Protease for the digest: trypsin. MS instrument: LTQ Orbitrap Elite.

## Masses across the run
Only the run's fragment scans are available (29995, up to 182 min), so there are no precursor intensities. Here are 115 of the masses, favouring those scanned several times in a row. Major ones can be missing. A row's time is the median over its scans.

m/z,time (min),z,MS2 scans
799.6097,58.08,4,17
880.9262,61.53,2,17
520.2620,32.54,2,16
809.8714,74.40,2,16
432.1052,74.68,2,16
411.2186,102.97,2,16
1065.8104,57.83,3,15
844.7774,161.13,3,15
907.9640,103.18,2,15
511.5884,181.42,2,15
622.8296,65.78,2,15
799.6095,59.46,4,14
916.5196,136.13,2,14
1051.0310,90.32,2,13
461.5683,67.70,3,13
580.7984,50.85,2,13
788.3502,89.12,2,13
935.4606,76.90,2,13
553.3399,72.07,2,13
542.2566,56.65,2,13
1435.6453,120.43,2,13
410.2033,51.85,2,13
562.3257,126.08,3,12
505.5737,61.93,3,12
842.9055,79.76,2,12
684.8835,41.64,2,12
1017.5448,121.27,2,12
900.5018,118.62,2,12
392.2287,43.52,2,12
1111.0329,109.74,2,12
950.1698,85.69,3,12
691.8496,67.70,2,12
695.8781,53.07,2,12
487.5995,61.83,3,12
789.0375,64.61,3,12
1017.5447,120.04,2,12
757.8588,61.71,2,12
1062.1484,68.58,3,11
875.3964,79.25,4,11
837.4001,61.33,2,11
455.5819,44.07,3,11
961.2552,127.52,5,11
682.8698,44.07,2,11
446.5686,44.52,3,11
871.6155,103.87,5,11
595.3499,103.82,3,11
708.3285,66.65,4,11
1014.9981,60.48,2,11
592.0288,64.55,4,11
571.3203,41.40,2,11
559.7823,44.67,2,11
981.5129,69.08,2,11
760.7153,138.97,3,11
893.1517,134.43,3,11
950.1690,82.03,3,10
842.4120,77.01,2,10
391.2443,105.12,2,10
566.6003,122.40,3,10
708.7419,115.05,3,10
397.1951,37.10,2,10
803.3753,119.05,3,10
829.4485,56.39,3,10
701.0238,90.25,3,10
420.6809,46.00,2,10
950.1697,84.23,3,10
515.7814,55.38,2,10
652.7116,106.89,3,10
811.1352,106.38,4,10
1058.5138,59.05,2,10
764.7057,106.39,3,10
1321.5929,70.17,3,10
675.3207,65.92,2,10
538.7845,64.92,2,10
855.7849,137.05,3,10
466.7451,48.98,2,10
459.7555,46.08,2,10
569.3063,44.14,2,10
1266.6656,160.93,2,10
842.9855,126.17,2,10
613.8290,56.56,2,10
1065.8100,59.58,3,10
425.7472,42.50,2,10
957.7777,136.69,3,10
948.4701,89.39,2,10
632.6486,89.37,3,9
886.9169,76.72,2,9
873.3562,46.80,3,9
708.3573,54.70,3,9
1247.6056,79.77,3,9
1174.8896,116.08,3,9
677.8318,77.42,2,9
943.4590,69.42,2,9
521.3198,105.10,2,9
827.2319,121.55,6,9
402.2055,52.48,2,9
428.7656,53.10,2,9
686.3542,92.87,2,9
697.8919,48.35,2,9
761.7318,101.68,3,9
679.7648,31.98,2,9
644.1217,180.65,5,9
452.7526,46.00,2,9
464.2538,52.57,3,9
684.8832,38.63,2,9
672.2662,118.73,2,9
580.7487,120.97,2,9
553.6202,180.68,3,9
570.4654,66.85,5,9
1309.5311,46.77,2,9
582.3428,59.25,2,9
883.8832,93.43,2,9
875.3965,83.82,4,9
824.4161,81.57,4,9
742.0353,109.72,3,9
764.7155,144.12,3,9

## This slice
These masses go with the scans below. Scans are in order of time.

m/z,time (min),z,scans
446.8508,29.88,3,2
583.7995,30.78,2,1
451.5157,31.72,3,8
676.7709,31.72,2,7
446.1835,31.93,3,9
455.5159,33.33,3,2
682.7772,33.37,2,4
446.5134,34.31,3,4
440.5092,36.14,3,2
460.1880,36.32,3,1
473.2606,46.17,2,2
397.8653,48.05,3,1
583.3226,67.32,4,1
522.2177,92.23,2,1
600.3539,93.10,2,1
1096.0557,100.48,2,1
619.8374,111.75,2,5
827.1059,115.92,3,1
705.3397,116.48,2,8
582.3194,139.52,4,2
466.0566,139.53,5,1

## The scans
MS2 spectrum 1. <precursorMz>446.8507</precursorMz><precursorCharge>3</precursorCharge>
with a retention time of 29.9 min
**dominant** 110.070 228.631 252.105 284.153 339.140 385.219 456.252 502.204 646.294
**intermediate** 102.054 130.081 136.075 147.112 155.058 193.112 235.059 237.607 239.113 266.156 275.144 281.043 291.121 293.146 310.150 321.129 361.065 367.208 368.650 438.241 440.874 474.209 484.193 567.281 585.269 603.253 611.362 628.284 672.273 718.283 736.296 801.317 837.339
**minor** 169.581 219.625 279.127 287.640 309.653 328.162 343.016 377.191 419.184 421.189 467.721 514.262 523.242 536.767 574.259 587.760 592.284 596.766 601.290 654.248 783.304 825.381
Annotated peaks: 147.112 = y1 +K, 385.219 = y3 +TH, 193.112 = y3^2+, 456.252 = y4 +A, 228.631 = y4^2+, 736.296 = y6 +C[Trioxidation]E, 368.650 = y6^2+, 837.339 = y7 +T, 252.105 = b2 +HN, 339.140 = b3 +S, 502.204 = b4 +Y, 603.253 = b5 +T, 367.208 = y3-18, 438.241 = y4-18, 219.625 = y4-18^2+, 567.281 = y5-18, 718.283 = y6-18, 321.129 = b3-18, 484.193 = b4-18, 474.209 = a4, 239.113 = int(TH), 281.043 = int(C[Trioxidation]E), 310.150 = int(ATH), 102.054 = immonium E, 110.070 = immonium H, 136.075 = immonium Y
Peptide: HNSYTC[Trioxidation]EATHK
Confidence in the match: probable, 90%
Other contenders: none

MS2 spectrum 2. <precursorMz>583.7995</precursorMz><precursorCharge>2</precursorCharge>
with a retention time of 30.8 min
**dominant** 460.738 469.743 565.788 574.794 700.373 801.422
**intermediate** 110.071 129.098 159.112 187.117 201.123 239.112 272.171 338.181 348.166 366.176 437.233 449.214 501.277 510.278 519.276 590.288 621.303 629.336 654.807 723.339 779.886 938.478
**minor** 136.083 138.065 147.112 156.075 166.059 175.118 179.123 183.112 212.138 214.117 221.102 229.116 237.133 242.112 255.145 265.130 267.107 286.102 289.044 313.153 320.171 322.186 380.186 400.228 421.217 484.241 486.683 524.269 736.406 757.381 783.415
Annotated peaks: none
Peptide: not identified

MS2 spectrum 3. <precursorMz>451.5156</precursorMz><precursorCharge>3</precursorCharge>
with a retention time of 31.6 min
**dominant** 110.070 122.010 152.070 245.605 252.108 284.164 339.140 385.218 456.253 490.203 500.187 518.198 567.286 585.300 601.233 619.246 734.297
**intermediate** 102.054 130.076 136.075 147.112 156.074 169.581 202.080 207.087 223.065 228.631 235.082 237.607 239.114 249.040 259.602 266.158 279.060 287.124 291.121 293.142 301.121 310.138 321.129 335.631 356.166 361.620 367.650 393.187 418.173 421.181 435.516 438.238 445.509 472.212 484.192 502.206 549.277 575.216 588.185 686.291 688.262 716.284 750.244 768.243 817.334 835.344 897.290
Annotated peaks: none
Peptide: no peptide assigned

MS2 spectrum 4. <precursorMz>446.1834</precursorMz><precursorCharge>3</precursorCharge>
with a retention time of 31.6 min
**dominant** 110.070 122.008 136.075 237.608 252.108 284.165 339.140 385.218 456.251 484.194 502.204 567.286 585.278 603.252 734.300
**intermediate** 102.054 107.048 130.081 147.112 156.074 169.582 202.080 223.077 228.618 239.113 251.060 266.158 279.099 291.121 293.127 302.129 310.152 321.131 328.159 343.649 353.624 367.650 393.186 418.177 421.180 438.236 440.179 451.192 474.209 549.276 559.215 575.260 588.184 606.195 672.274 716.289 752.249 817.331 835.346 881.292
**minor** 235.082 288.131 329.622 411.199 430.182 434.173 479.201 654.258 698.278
Against scan 1, this peptide measures about 2.00 Da lighter. Shared peaks include that scan's b2, b3, b4, b5, y1, y3 and y4. Shifted by that mass, divided by the ion's charge: scan 1's y6 to 734.300, y6^2+ to 367.650, y7 to 835.346.
Annotated peaks: 147.112 = y1 +K, 385.218 = y3 +TH, 456.251 = y4 +A, 734.300 = y6 +C[Methylthio]E, 367.650 = y6^2+, 835.346 = y7 +T, 418.177 = y7^2+, 252.108 = b2 +HN, 339.140 = b3 +S, 502.204 = b4 +Y, 603.252 = b5 +T, 302.129 = b5^2+, 752.249 = b6 +C[Methylthio], 881.292 = b7 +E, 567.286 = y5-18, 716.289 = y6-18, 817.331 = y7-18, 235.082 = b2-17, 321.131 = b3-18, 484.194 = b4-18, 293.127 = b5-18^2+, 474.209 = a4, 575.260 = a5, 440.179 = p-18^3+, 202.080 = int(NS), 239.113 = int(TH), 310.152 = int(ATH), 102.054 = immonium E, 110.070 = immonium H, 136.075 = immonium Y
Peptide: HNSYTC[Methylthio]EATHK
Confidence in the match: secure, 99%
Other contenders: none

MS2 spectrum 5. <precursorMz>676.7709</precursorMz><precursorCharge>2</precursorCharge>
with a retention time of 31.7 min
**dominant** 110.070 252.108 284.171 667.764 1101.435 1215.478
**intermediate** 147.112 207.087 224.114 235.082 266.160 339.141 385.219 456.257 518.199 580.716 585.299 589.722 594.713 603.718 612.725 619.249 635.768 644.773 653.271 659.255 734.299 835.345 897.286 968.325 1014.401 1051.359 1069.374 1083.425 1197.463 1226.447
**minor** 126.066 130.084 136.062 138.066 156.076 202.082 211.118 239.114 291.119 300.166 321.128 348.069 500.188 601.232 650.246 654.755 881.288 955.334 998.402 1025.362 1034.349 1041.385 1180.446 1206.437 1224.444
Annotated peaks: none
Peptide: no peptide assigned

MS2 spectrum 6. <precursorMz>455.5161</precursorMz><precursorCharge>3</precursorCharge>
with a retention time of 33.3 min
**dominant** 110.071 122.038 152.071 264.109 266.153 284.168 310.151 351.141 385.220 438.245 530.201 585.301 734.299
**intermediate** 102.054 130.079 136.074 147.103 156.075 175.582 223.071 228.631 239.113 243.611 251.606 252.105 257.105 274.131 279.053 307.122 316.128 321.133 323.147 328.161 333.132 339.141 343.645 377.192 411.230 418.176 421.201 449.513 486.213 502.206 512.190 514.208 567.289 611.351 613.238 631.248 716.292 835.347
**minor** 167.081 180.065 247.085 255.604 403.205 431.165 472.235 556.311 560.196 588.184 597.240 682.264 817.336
Annotated peaks: none
Peptide: no peptide assigned

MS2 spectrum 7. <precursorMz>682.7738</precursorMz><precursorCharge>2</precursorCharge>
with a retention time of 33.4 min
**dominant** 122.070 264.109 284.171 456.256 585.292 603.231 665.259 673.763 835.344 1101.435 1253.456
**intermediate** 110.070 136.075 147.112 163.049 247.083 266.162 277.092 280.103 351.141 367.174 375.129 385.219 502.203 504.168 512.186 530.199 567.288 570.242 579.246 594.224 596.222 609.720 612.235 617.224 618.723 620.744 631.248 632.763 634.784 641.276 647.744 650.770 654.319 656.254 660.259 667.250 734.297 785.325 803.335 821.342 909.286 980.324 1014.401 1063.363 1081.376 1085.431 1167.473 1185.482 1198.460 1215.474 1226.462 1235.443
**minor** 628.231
Against scan 4, the neutral mass is about 28.00 Da heavier. Recurring here: that scan's y1, y3, y4, y6 and y7. Moved by the same mass: scan 4's b4 to 530.199, b5 to 631.248, b7 to 909.286.
Annotated peaks: 147.112 = y1 +K, 284.171 = y2 +H, 385.219 = y3 +T, 456.256 = y4 +A, 585.292 = y5 +E, 734.297 = y6 +C[Methylthio], 835.344 = y7 +T, 1085.431 = y9 +SY, 280.103 = b2 +[Formyl]-HN, 530.199 = b4 +SY, 631.248 = b5 +T, 909.286 = b7 +C[Methylthio]E, 980.324 = b8 +A, 1081.376 = b9 +T, 609.720 = b10^2+ +H, 266.162 = y2-18, 567.288 = y5-18, 512.186 = b4-18, 1063.363 = b9-18, 502.203 = a4, 673.763 = p-18^2+, 110.070 = immonium H, 136.075 = immonium Y
Peptide: [Formyl]-HNSYTC[Methylthio]EATHK
Confidence in the match: probable, 90%
Other contenders: none

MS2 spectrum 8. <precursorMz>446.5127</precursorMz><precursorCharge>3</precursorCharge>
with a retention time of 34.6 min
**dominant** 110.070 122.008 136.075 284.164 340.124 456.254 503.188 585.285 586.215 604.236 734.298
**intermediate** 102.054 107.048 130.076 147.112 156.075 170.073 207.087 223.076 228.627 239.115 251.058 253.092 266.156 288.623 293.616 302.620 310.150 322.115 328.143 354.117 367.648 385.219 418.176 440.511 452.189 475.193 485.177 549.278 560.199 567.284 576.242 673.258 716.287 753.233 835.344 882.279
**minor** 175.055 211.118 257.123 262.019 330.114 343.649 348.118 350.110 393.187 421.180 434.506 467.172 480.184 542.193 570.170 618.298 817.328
Relative to scan 4, the neutral mass is about 0.99 Da heavier. Shared peaks include that scan's y1, y3, y4, y6, y6^2+, y7 and y7^2+. Shifted by that mass, divided by the ion's charge: that scan's b2 to 253.092, b3 to 340.124, b4 to 503.188, b5 to 604.236, b5^2+ to 302.620.
Annotated peaks: 147.112 = y1 +K, 385.219 = y3 +TH, 456.254 = y4 +A, 734.298 = y6 +C[Methylthio]E, 367.648 = y6^2+, 835.344 = y7 +T, 418.176 = y7^2+, 253.092 = b2 +HN[Deamidated], 340.124 = b3 +S, 503.188 = b4 +Y, 604.236 = b5 +T, 302.620 = b5^2+, 753.233 = b6 +C[Methylthio], 882.279 = b7 +E, 567.284 = y5-18, 716.287 = y6-18, 817.328 = y7-18, 322.115 = b3-18, 485.177 = b4-18, 293.616 = b5-18^2+, 475.193 = a4, 576.242 = a5, 440.511 = p-18^3+, 211.118 = int(TH-28), 239.115 = int(TH), 310.150 = int(ATH), 102.054 = immonium E, 110.070 = immonium H, 136.075 = immonium Y
Peptide: HN[Deamidated]SYTC[Methylthio]EATHK
Confidence in the match: secure, 98%
Other contenders: none

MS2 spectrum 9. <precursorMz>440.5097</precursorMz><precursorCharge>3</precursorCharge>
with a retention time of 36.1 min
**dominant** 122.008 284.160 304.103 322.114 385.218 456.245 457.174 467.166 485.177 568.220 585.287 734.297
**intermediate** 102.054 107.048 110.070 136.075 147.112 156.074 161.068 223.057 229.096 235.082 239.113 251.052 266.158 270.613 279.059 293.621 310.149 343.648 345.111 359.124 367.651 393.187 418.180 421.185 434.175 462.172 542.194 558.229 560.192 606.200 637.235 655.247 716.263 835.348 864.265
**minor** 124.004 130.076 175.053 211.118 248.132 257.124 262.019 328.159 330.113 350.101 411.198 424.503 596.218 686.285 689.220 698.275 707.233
Against scan 4, this peptide measures about 17.02 Da lighter. Shared peaks include that scan's y1, y3, y6, y6^2+, y7 and y7^2+. Shifted by that mass: that scan's b2 to 235.082, b3 to 322.114, b4 to 485.177, b7 to 864.265.
Annotated peaks: 147.112 = y1 +K, 385.218 = y3 +TH, 734.297 = y6 +C[Methylthio]EA, 367.651 = y6^2+, 835.348 = y7 +T, 418.180 = y7^2+, 235.082 = b2 +HN[Ammonia-loss], 322.114 = b3 +S, 485.177 = b4 +Y, 864.265 = b7 +TC[Methylthio]E, 304.103 = b3-18, 467.166 = b4-18, 568.220 = b5-18, 211.118 = int(TH-28), 223.057 = int(TC[Methylthio]-28), 239.113 = int(TH), 251.052 = int(TC[Methylthio]), 310.149 = int(ATH), 102.054 = immonium E, 110.070 = immonium H, 136.075 = immonium Y
Peptide: HN[Ammonia-loss]SYTC[Methylthio]EATHK
Confidence in the match: favoured, 75%
Other contenders: another sequence or form (outside chance, 25%)

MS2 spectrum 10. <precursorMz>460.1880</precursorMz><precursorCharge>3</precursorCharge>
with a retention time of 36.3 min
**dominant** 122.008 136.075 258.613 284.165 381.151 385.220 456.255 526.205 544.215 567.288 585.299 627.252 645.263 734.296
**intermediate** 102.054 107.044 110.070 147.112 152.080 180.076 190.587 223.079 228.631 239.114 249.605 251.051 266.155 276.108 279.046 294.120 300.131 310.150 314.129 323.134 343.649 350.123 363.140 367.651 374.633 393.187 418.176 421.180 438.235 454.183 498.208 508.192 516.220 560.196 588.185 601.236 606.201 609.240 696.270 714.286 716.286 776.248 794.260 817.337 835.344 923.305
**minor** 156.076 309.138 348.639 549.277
Compared with scan 4, this peptide measures about 42.01 Da heavier. Shared peaks include that scan's y1, y3, y4, y6, y6^2+, y7 and y7^2+. Shifted by that mass, divided by the ion's charge: scan 4's b2 to 294.120, b3 to 381.151, b4 to 544.215, b5 to 645.263, b5^2+ to 323.134.
Annotated peaks: 147.112 = y1 +K, 385.220 = y3 +TH, 456.255 = y4 +A, 228.631 = y4^2+, 585.299 = y5 +E, 734.296 = y6 +C[Methylthio], 367.651 = y6^2+, 835.344 = y7 +T, 418.176 = y7^2+, 180.076 = b1 +[Acetyl]-H, 294.120 = b2 +N, 381.151 = b3 +S, 544.215 = b4 +Y, 645.263 = b5 +T, 323.134 = b5^2+, 794.260 = b6 +C[Methylthio], 923.305 = b7 +E, 567.288 = y5-18, 716.286 = y6-18, 817.337 = y7-18, 276.108 = b2-18, 363.140 = b3-18, 526.205 = b4-18, 627.252 = b5-18, 314.129 = b5-18^2+, 776.248 = b6-18, 152.080 = a1, 516.220 = a4, 454.183 = p-18^3+, 239.114 = int(TH), 251.051 = int(TC[Methylthio]), 279.046 = int(C[Methylthio]E), 310.150 = int(ATH), 102.054 = immonium E, 110.070 = immonium H, 136.075 = immonium Y
Peptide: [Acetyl]-HNSYTC[Methylthio]EATHK
Confidence in the match: probable, 90%
Other contenders: none

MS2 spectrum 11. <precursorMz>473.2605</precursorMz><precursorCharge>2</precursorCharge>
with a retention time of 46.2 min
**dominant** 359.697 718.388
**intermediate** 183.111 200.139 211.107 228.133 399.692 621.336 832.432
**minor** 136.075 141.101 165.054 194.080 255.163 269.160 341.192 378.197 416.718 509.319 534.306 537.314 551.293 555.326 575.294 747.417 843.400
Annotated peaks: 378.197 = y3 +PVY, 534.306 = y4 +R, 621.336 = y5 +S, 718.388 = y6 +P, 359.697 = y6^2+, 832.432 = y7 +N, 416.718 = y7^2+, 228.133 = b2 +LN, 211.107 = b2-17, 551.293 = b5-17, 747.417 = b7-17, 200.139 = a2, 341.192 = int(PSR), 537.314 = int(PSRPV), 136.075 = immonium Y
Peptide: LNPSRPVY
Confidence in the match: secure, 99%
Other contenders: none

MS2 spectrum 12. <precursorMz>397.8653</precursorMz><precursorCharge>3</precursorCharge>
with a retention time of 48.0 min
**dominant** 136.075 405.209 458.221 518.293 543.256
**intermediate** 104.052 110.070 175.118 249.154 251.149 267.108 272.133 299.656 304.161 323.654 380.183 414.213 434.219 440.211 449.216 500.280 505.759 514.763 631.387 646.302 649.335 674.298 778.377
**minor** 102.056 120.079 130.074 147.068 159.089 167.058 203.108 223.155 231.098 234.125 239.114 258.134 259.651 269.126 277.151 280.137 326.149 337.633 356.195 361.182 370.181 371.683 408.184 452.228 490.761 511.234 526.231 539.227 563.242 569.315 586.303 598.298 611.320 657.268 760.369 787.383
Annotated peaks: 175.118 = y1 +R, 304.161 = y2 +E, 405.209 = y3 +T, 203.108 = y3^2+, 518.293 = y4 +L, 259.651 = y4^2+, 649.335 = y5 +M, 778.377 = y6 +E, 458.221 = y7^2+ +H, 514.763 = y8^2+ +I, 277.151 = b2 +YI, 414.213 = b3 +H, 543.256 = b4 +E, 272.133 = b4^2+, 674.298 = b5 +M, 787.383 = b6 +L, 500.280 = y4-18, 760.369 = y6-18, 449.216 = y7-18^2+, 505.759 = y8-18^2+, 646.302 = a5, 223.155 = int(IH-28), 231.098 = int(TE), 239.114 = int(HE-28), 251.149 = int(IH), 267.108 = int(HE), 511.234 = int(IHEM), 102.056 = immonium E, 104.052 = immonium M, 110.070 = immonium H, 136.075 = immonium Y
Peptide: YIHEMLTER
Confidence in the match: secure, 99%
Other contenders: none

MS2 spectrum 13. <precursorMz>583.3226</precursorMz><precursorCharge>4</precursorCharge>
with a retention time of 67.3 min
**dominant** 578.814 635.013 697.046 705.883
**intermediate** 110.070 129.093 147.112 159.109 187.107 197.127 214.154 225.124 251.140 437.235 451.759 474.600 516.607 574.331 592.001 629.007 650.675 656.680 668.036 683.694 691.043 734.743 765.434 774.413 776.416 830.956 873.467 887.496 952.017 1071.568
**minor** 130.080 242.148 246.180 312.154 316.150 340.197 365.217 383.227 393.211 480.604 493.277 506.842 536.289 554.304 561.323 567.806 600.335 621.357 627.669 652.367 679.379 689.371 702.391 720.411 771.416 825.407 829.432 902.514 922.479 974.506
Annotated peaks: 147.112 = y1 +K, 246.180 = y2 +V, 561.323 = y5 +ESV, 776.416 = y7 +SQ, 873.467 = y8 +P, 437.235 = y8^2+, 974.506 = y9 +T, 1071.568 = y10 +P, 536.289 = y10^2+, 600.335 = y11^2+ +K, 705.883 = y13^2+ +PN, 774.413 = y14^2+ +H, 516.607 = y14^3+, 830.956 = y15^2+ +L, 554.304 = y15^3+, 887.496 = y16^2+ +L, 592.001 = y16^3+, 952.017 = y17^2+ +E, 635.013 = y17^3+, 668.036 = y18^3+ +V, 697.046 = y19^3+ +S, 734.743 = y20^3+ +L, 242.148 = b2 +QL, 225.124 = b2-17, 312.154 = b3-17, 652.367 = b6-18, 902.514 = b8-18, 451.759 = b8-18^2+, 621.357 = b11-18^2+, 720.411 = b13-18^2+, 214.154 = a2, 578.814 = p-18^4+, 187.107 = int(SV), 316.150 = int(SVE), 340.197 = int(PNK), 493.277 = int(ELLH), 110.070 = immonium H
Peptide: QLSVELLHPNKPTPSQESVVK
Confidence in the match: secure, 99%
Other contenders: none

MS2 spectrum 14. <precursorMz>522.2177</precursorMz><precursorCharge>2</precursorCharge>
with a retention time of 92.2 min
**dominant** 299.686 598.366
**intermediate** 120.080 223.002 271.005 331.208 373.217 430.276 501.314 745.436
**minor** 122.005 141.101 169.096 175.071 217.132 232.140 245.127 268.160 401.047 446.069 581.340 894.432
Annotated peaks: 232.140 = y2 +GR, 331.208 = y3 +V, 430.276 = y4 +V, 501.314 = y5 +A, 598.366 = y6 +P, 299.686 = y6^2+, 745.436 = y7 +F, 373.217 = y7^2+, 894.432 = y8 +C[Methylthio], 446.069 = b3 +C[Methylthio]C[Methylthio]F, 581.340 = y6-17, 271.005 = a2, 141.101 = int(PA-28), 169.096 = int(PA), 217.132 = int(FP-28), 245.127 = int(FP), 120.080 = immonium F
Peptide: C[Methylthio]C[Methylthio]FPAVVGR
Confidence in the match: secure, 99%
Other contenders: none

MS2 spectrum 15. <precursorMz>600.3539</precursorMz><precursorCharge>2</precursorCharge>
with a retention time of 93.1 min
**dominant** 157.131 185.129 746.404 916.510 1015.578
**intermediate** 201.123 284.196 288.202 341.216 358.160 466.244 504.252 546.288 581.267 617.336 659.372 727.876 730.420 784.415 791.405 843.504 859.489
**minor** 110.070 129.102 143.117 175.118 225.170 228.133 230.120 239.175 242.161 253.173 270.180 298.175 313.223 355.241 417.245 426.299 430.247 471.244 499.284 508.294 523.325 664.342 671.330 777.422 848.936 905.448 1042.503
Annotated peaks: 175.118 = y1 +R, 288.202 = y2 +I, 417.245 = y3 +E, 546.288 = y4 +E, 659.372 = y5 +L, 746.404 = y6 +S, 859.489 = y7 +I, 430.247 = y7^2+, 916.510 = y8 +G, 1015.578 = y9 +V, 508.294 = y9^2+, 185.129 = b2 +AI, 284.196 = b3 +V, 341.216 = b4 +G, 499.284 = y9-18^2+, 523.325 = b6-18, 157.131 = a2, 313.223 = a4, 201.123 = int(IS), 270.180 = int(IVG)
Peptide: AIVGISLEEIR
Confidence in the match: secure, 99%
Other contenders: none
Looks chimeric with: DLELLLTNNR (2+), giving 358.160 = b3, 471.244 = b4, 504.252 = y4, 617.336 = y5, 730.420 = y6, 843.504 = y7

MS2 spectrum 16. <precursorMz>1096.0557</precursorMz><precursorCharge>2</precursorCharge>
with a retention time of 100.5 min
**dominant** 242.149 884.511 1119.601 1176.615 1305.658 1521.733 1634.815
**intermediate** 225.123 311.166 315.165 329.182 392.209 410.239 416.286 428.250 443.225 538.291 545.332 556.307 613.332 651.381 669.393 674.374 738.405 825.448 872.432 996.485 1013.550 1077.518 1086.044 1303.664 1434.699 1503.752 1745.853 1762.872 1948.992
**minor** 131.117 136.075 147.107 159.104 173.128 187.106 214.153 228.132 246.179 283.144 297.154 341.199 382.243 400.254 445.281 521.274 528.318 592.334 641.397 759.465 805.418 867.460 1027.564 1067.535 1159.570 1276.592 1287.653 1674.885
Annotated peaks: 246.179 = y2 +VK, 416.286 = y4 +GL, 545.332 = y5 +E, 674.374 = y6 +E, 884.511 = y8 +PL, 1013.550 = y9 +E, 1176.615 = y10 +Y, 1305.658 = y11 +E, 1434.699 = y12 +E, 1521.733 = y13 +S, 1634.815 = y14 +I, 1762.872 = y15 +Q, 242.149 = b2 +IQ, 329.182 = b3 +S, 428.250 = b4 +V, 556.307 = b5 +Q, 669.393 = b6 +I, 1287.653 = y11-18, 1745.853 = y15-17, 225.123 = b2-17, 410.239 = b4-18, 651.381 = b6-18, 867.460 = b8-18, 1159.570 = b10-18, 214.153 = a2, 400.254 = a4, 528.318 = a5, 641.397 = a6, 187.106 = int(SV), 228.132 = int(VQ), 297.154 = int(QSV-18), 315.165 = int(QSV), 443.225 = int(QSVQ), 136.075 = immonium Y
Peptide: IQSVQISEEYEPLEEGLVK selected as M+1
Confidence in the match: probable, 90%
Other contenders: none

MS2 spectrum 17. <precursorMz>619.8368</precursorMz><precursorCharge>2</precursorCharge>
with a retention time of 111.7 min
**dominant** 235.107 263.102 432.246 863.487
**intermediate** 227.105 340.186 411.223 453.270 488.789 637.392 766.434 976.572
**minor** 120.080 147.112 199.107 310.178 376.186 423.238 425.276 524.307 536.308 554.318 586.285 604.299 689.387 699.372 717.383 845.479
Annotated peaks: 147.112 = y1 +K, 310.178 = y2 +Y, 411.223 = y3 +T, 524.307 = y4 +I, 637.392 = y5 +L, 766.434 = y6 +E, 863.487 = y7 +P, 432.246 = y7^2+, 976.572 = y8 +L, 488.789 = y8^2+, 263.102 = b2 +DF, 376.186 = b3 +L, 845.479 = y7-18, 423.238 = y7-18^2+, 235.107 = a2, 199.107 = int(PE-28), 227.105 = int(PE), 340.186 = int(LPE), 453.270 = int(LPEL), 554.318 = int(PELIT), 717.383 = int(PELITY), 120.080 = immonium F
Peptide: DFLPELITYK
Confidence in the match: secure, 99%
Other contenders: none

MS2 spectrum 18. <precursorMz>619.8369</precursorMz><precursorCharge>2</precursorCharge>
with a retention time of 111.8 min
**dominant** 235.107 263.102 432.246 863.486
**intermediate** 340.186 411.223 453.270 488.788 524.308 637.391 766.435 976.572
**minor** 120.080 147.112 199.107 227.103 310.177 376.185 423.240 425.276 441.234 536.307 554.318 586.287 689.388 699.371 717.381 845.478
Same precursor as scan 17 and at about the same time. The peaks in common include scan 17's y3, y4, y5, y6, y7, y7^2+, y8 and y8^2+.
Annotated peaks: 147.112 = y1 +K, 310.177 = y2 +Y, 411.223 = y3 +T, 524.308 = y4 +I, 637.391 = y5 +L, 766.435 = y6 +E, 863.486 = y7 +P, 432.246 = y7^2+, 976.572 = y8 +L, 488.788 = y8^2+, 263.102 = b2 +DF, 376.185 = b3 +L, 845.478 = y7-18, 423.240 = y7-18^2+, 235.107 = a2, 199.107 = int(PE-28), 227.103 = int(PE), 340.186 = int(LPE), 453.270 = int(LPEL), 554.318 = int(PELIT), 717.381 = int(PELITY), 120.080 = immonium F
Peptide: DFLPELITYK
Confidence in the match: secure, 99%
Other contenders: none

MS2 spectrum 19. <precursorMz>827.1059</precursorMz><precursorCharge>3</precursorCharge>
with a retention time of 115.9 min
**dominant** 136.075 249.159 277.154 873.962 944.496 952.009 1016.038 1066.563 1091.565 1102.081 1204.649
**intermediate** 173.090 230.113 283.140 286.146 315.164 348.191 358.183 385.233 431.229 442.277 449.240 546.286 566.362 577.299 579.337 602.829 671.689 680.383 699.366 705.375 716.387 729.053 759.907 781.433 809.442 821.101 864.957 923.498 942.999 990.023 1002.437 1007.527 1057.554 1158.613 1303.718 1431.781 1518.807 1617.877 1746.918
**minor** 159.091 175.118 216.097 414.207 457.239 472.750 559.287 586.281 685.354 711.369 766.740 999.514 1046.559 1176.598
Annotated peaks: 175.118 = y1 +R, 442.277 = y4 +GPI, 579.337 = y5 +H, 680.383 = y6 +T, 781.433 = y7 +T, 944.496 = y8 +Y, 472.750 = y8^2+, 1091.565 = y9 +F, 546.286 = y9^2+, 1204.649 = y10 +I, 602.829 = y10^2+, 1303.718 = y11 +V, 1431.781 = y12 +Q, 716.387 = y12^2+, 1518.807 = y13 +S, 759.907 = y13^2+, 1617.877 = y14 +V, 809.442 = y14^2+, 1746.918 = y15 +E, 873.962 = y15^2+, 923.498 = y16^2+ +V, 952.009 = y17^2+ +G, 1016.038 = y18^2+ +Q, 1066.563 = y19^2+ +T, 1102.081 = y20^2+ +A, 1158.613 = y21^2+ +L, 277.154 = b2 +YL, 348.191 = b3 +A, 449.240 = b4 +T, 577.299 = b5 +Q, 1176.598 = b11, 864.957 = y15-18^2+, 942.999 = y17-18^2+, 1007.527 = y18-17^2+, 1057.554 = y19-18^2+, 431.229 = b4-18, 559.287 = b5-18, 249.159 = a2, 821.101 = p-18^3+, 216.097 = int(SQ), 230.113 = int(TQ), 315.164 = int(VSQ), 136.075 = immonium Y
Peptide: YLATQGVEVSQVIFYTTHGPIR
Confidence in the match: uncertain, 50%
Other contenders: YIATQGVEVSQVIFYTTHGPIR (uncertain, 50%)
I/L variants: identical fragment masses.

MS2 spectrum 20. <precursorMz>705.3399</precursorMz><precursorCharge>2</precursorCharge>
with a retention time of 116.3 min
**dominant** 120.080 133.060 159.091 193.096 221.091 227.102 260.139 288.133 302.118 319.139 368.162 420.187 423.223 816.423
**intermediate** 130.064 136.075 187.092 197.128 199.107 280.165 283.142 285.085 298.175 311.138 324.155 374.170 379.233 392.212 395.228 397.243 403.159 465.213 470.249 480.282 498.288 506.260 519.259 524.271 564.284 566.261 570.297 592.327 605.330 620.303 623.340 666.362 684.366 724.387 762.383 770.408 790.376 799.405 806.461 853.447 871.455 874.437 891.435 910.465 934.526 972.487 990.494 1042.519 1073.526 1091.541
Annotated peaks: none
Peptide: unidentified

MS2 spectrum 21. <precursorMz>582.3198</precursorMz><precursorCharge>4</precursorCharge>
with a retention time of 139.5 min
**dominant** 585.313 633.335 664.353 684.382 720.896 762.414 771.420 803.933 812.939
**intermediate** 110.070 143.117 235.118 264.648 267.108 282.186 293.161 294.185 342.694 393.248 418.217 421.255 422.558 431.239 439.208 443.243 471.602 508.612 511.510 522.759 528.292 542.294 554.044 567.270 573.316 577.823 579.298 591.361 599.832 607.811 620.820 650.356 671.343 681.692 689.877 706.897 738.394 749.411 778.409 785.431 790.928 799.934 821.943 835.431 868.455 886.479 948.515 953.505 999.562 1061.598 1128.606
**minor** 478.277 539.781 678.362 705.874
Annotated peaks: 431.239 = y3 +HFK, 528.292 = y4 +P, 264.648 = y4^2+, 585.313 = y5 +G, 293.161 = y5^2+, 684.382 = y6 +V, 342.694 = y6^2+, 785.431 = y7 +T, 886.479 = y8 +T, 999.562 = y9 +I, 1128.606 = y10 +E, 633.335 = y11^2+ +H, 422.558 = y11^3+, 689.877 = y12^2+ +I, 803.933 = y14^2+ +DL, 868.455 = y15^2+ +E, 953.505 = y17^2+ +GI, 681.692 = y18^3+ +H, 738.394 = y20^3+ +GI, 554.044 = y20^4+, 421.255 = b4, 478.277 = b5 +G, 591.361 = b6 +I, 835.431 = b8 +ED, 418.217 = b8^2+, 948.515 = b9 +L, 1061.598 = b10 +I, 599.832 = b11^2+ +H, 664.353 = b12^2+ +E, 720.896 = b13^2+ +I, 771.420 = b14^2+ +T, 821.943 = b15^2+ +T, 678.362 = b19^3+, 762.414 = b14-18^2+, 812.939 = b15-18^2+, 143.117 = a2, 235.118 = int(PH), 267.108 = int(HE), 439.208 = int(GPHF), 110.070 = immonium H
Peptide: LGIHGIEDLIHEITTVGPHFK
Confidence in the match: secure, 99%
Other contenders: none

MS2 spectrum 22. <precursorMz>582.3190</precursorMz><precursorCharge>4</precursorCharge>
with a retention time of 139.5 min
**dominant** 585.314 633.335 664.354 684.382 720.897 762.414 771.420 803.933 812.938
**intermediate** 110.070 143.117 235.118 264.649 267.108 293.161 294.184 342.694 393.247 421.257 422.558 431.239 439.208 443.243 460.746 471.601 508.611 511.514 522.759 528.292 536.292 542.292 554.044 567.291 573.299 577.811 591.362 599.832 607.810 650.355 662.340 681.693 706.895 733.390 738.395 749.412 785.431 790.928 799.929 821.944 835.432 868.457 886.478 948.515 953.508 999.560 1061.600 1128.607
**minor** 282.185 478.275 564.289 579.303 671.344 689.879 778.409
Same precursor as scan 21 and at about the same time. Shared peaks include that scan's y11^3+, y12^2+, y14^2+, y15^2+, y17^2+, y18^3+, y20^3+ and y20^4+.
Annotated peaks: 294.184 = y2 +FK, 431.239 = y3 +H, 528.292 = y4 +P, 264.649 = y4^2+, 585.314 = y5 +G, 293.161 = y5^2+, 684.382 = y6 +V, 342.694 = y6^2+, 785.431 = y7 +T, 886.478 = y8 +T, 999.560 = y9 +I, 1128.607 = y10 +E, 633.335 = y11^2+ +H, 422.558 = y11^3+, 689.879 = y12^2+ +I, 803.933 = y14^2+ +DL, 536.292 = y14^3+, 868.457 = y15^2+ +E, 579.303 = y15^3+, 953.508 = y17^2+ +GI, 681.693 = y18^3+ +H, 738.395 = y20^3+ +GI, 554.044 = y20^4+, 421.257 = b4, 478.275 = b5 +G, 591.362 = b6 +I, 835.432 = b8 +ED, 948.515 = b9 +L, 1061.600 = b10 +I, 599.832 = b11^2+ +H, 664.354 = b12^2+ +E, 443.243 = b12^3+, 720.897 = b13^2+ +I, 771.420 = b14^2+ +T, 821.944 = b15^2+ +T, 762.414 = b14-18^2+, 812.938 = b15-18^2+, 143.117 = a2, 577.811 = p-18^4+, 235.118 = int(PH), 267.108 = int(HE), 439.208 = int(GPHF), 110.070 = immonium H
Peptide: LGIHGIEDLIHEITTVGPHFK
Confidence in the match: secure, 99%
Other contenders: none

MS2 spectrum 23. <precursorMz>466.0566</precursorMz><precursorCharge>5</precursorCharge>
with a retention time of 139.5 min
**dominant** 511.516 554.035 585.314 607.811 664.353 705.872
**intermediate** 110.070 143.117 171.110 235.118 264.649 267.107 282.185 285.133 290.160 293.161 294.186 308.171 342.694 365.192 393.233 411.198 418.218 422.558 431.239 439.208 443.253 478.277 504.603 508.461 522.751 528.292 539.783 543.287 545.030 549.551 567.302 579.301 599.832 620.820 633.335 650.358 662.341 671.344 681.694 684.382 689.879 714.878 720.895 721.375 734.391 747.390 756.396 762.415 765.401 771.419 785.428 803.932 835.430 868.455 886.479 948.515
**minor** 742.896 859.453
Same neutral mass as scan 22, in a different charge state and at about the same time. Shared peaks include that scan's y8, y11^2+, y11^3+, y12^2+, y14^2+, y15^2+, y15^3+ and y18^3+.
Annotated peaks: 431.239 = y3 +HFK, 528.292 = y4 +P, 264.649 = y4^2+, 585.314 = y5 +G, 293.161 = y5^2+, 684.382 = y6 +V, 342.694 = y6^2+, 785.428 = y7 +T, 886.479 = y8 +T, 633.335 = y11^2+ +HEI, 422.558 = y11^3+, 689.879 = y12^2+ +I, 803.932 = y14^2+ +DL, 868.455 = y15^2+ +E, 579.301 = y15^3+, 681.694 = y18^3+ +HGI, 171.110 = b2 +LG, 478.277 = b5 +IHG, 835.430 = b8 +IED, 418.218 = b8^2+, 948.515 = b9 +L, 599.832 = b11^2+ +IH, 664.353 = b12^2+ +E, 720.895 = b13^2+ +I, 771.419 = b14^2+ +T, 859.453 = y15-18^2+, 762.415 = b14-18^2+, 143.117 = a2, 235.118 = int(PH), 267.107 = int(HE), 285.133 = int(HF), 308.171 = int(GIH), 365.192 = int(GIHG), 439.208 = int(GPHF), 110.070 = immonium H
Peptide: LGIHGIEDLIHEITTVGPHFK
Confidence in the match: secure, 99%
Other contenders: none

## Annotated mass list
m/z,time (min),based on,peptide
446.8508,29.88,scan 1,HNSYTC[Trioxidation]EATHK
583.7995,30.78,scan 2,unassigned
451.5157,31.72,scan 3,unassigned
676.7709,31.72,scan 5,unassigned
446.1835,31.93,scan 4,HNSYTC[Methylthio]EATHK
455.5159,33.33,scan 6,unassigned
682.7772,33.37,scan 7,[Formyl]-HNSYTC[Methylthio]EATHK
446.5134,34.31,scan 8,HN[Deamidated]SYTC[Methylthio]EATHK
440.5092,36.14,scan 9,HN[Ammonia-loss]SYTC[Methylthio]EATHK (uncertain)
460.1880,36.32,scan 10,[Acetyl]-HNSYTC[Methylthio]EATHK
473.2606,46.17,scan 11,LNPSRPVY
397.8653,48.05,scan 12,YIHEMLTER
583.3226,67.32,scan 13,QLSVELLHPNKPTPSQESVVK
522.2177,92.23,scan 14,C[Methylthio]C[Methylthio]FPAVVGR
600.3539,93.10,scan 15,AIVGISLEEIR
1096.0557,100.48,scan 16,IQSVQISEEYEPLEEGLVK selected as M+1
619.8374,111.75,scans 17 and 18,DFLPELITYK
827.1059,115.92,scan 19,YLATQGVEVSQVIFYTTHGPIR (I or L uncertain)
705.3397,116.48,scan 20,unassigned
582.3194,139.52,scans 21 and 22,LGIHGIEDLIHEITTVGPHFK
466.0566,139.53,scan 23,LGIHGIEDLIHEITTVGPHFK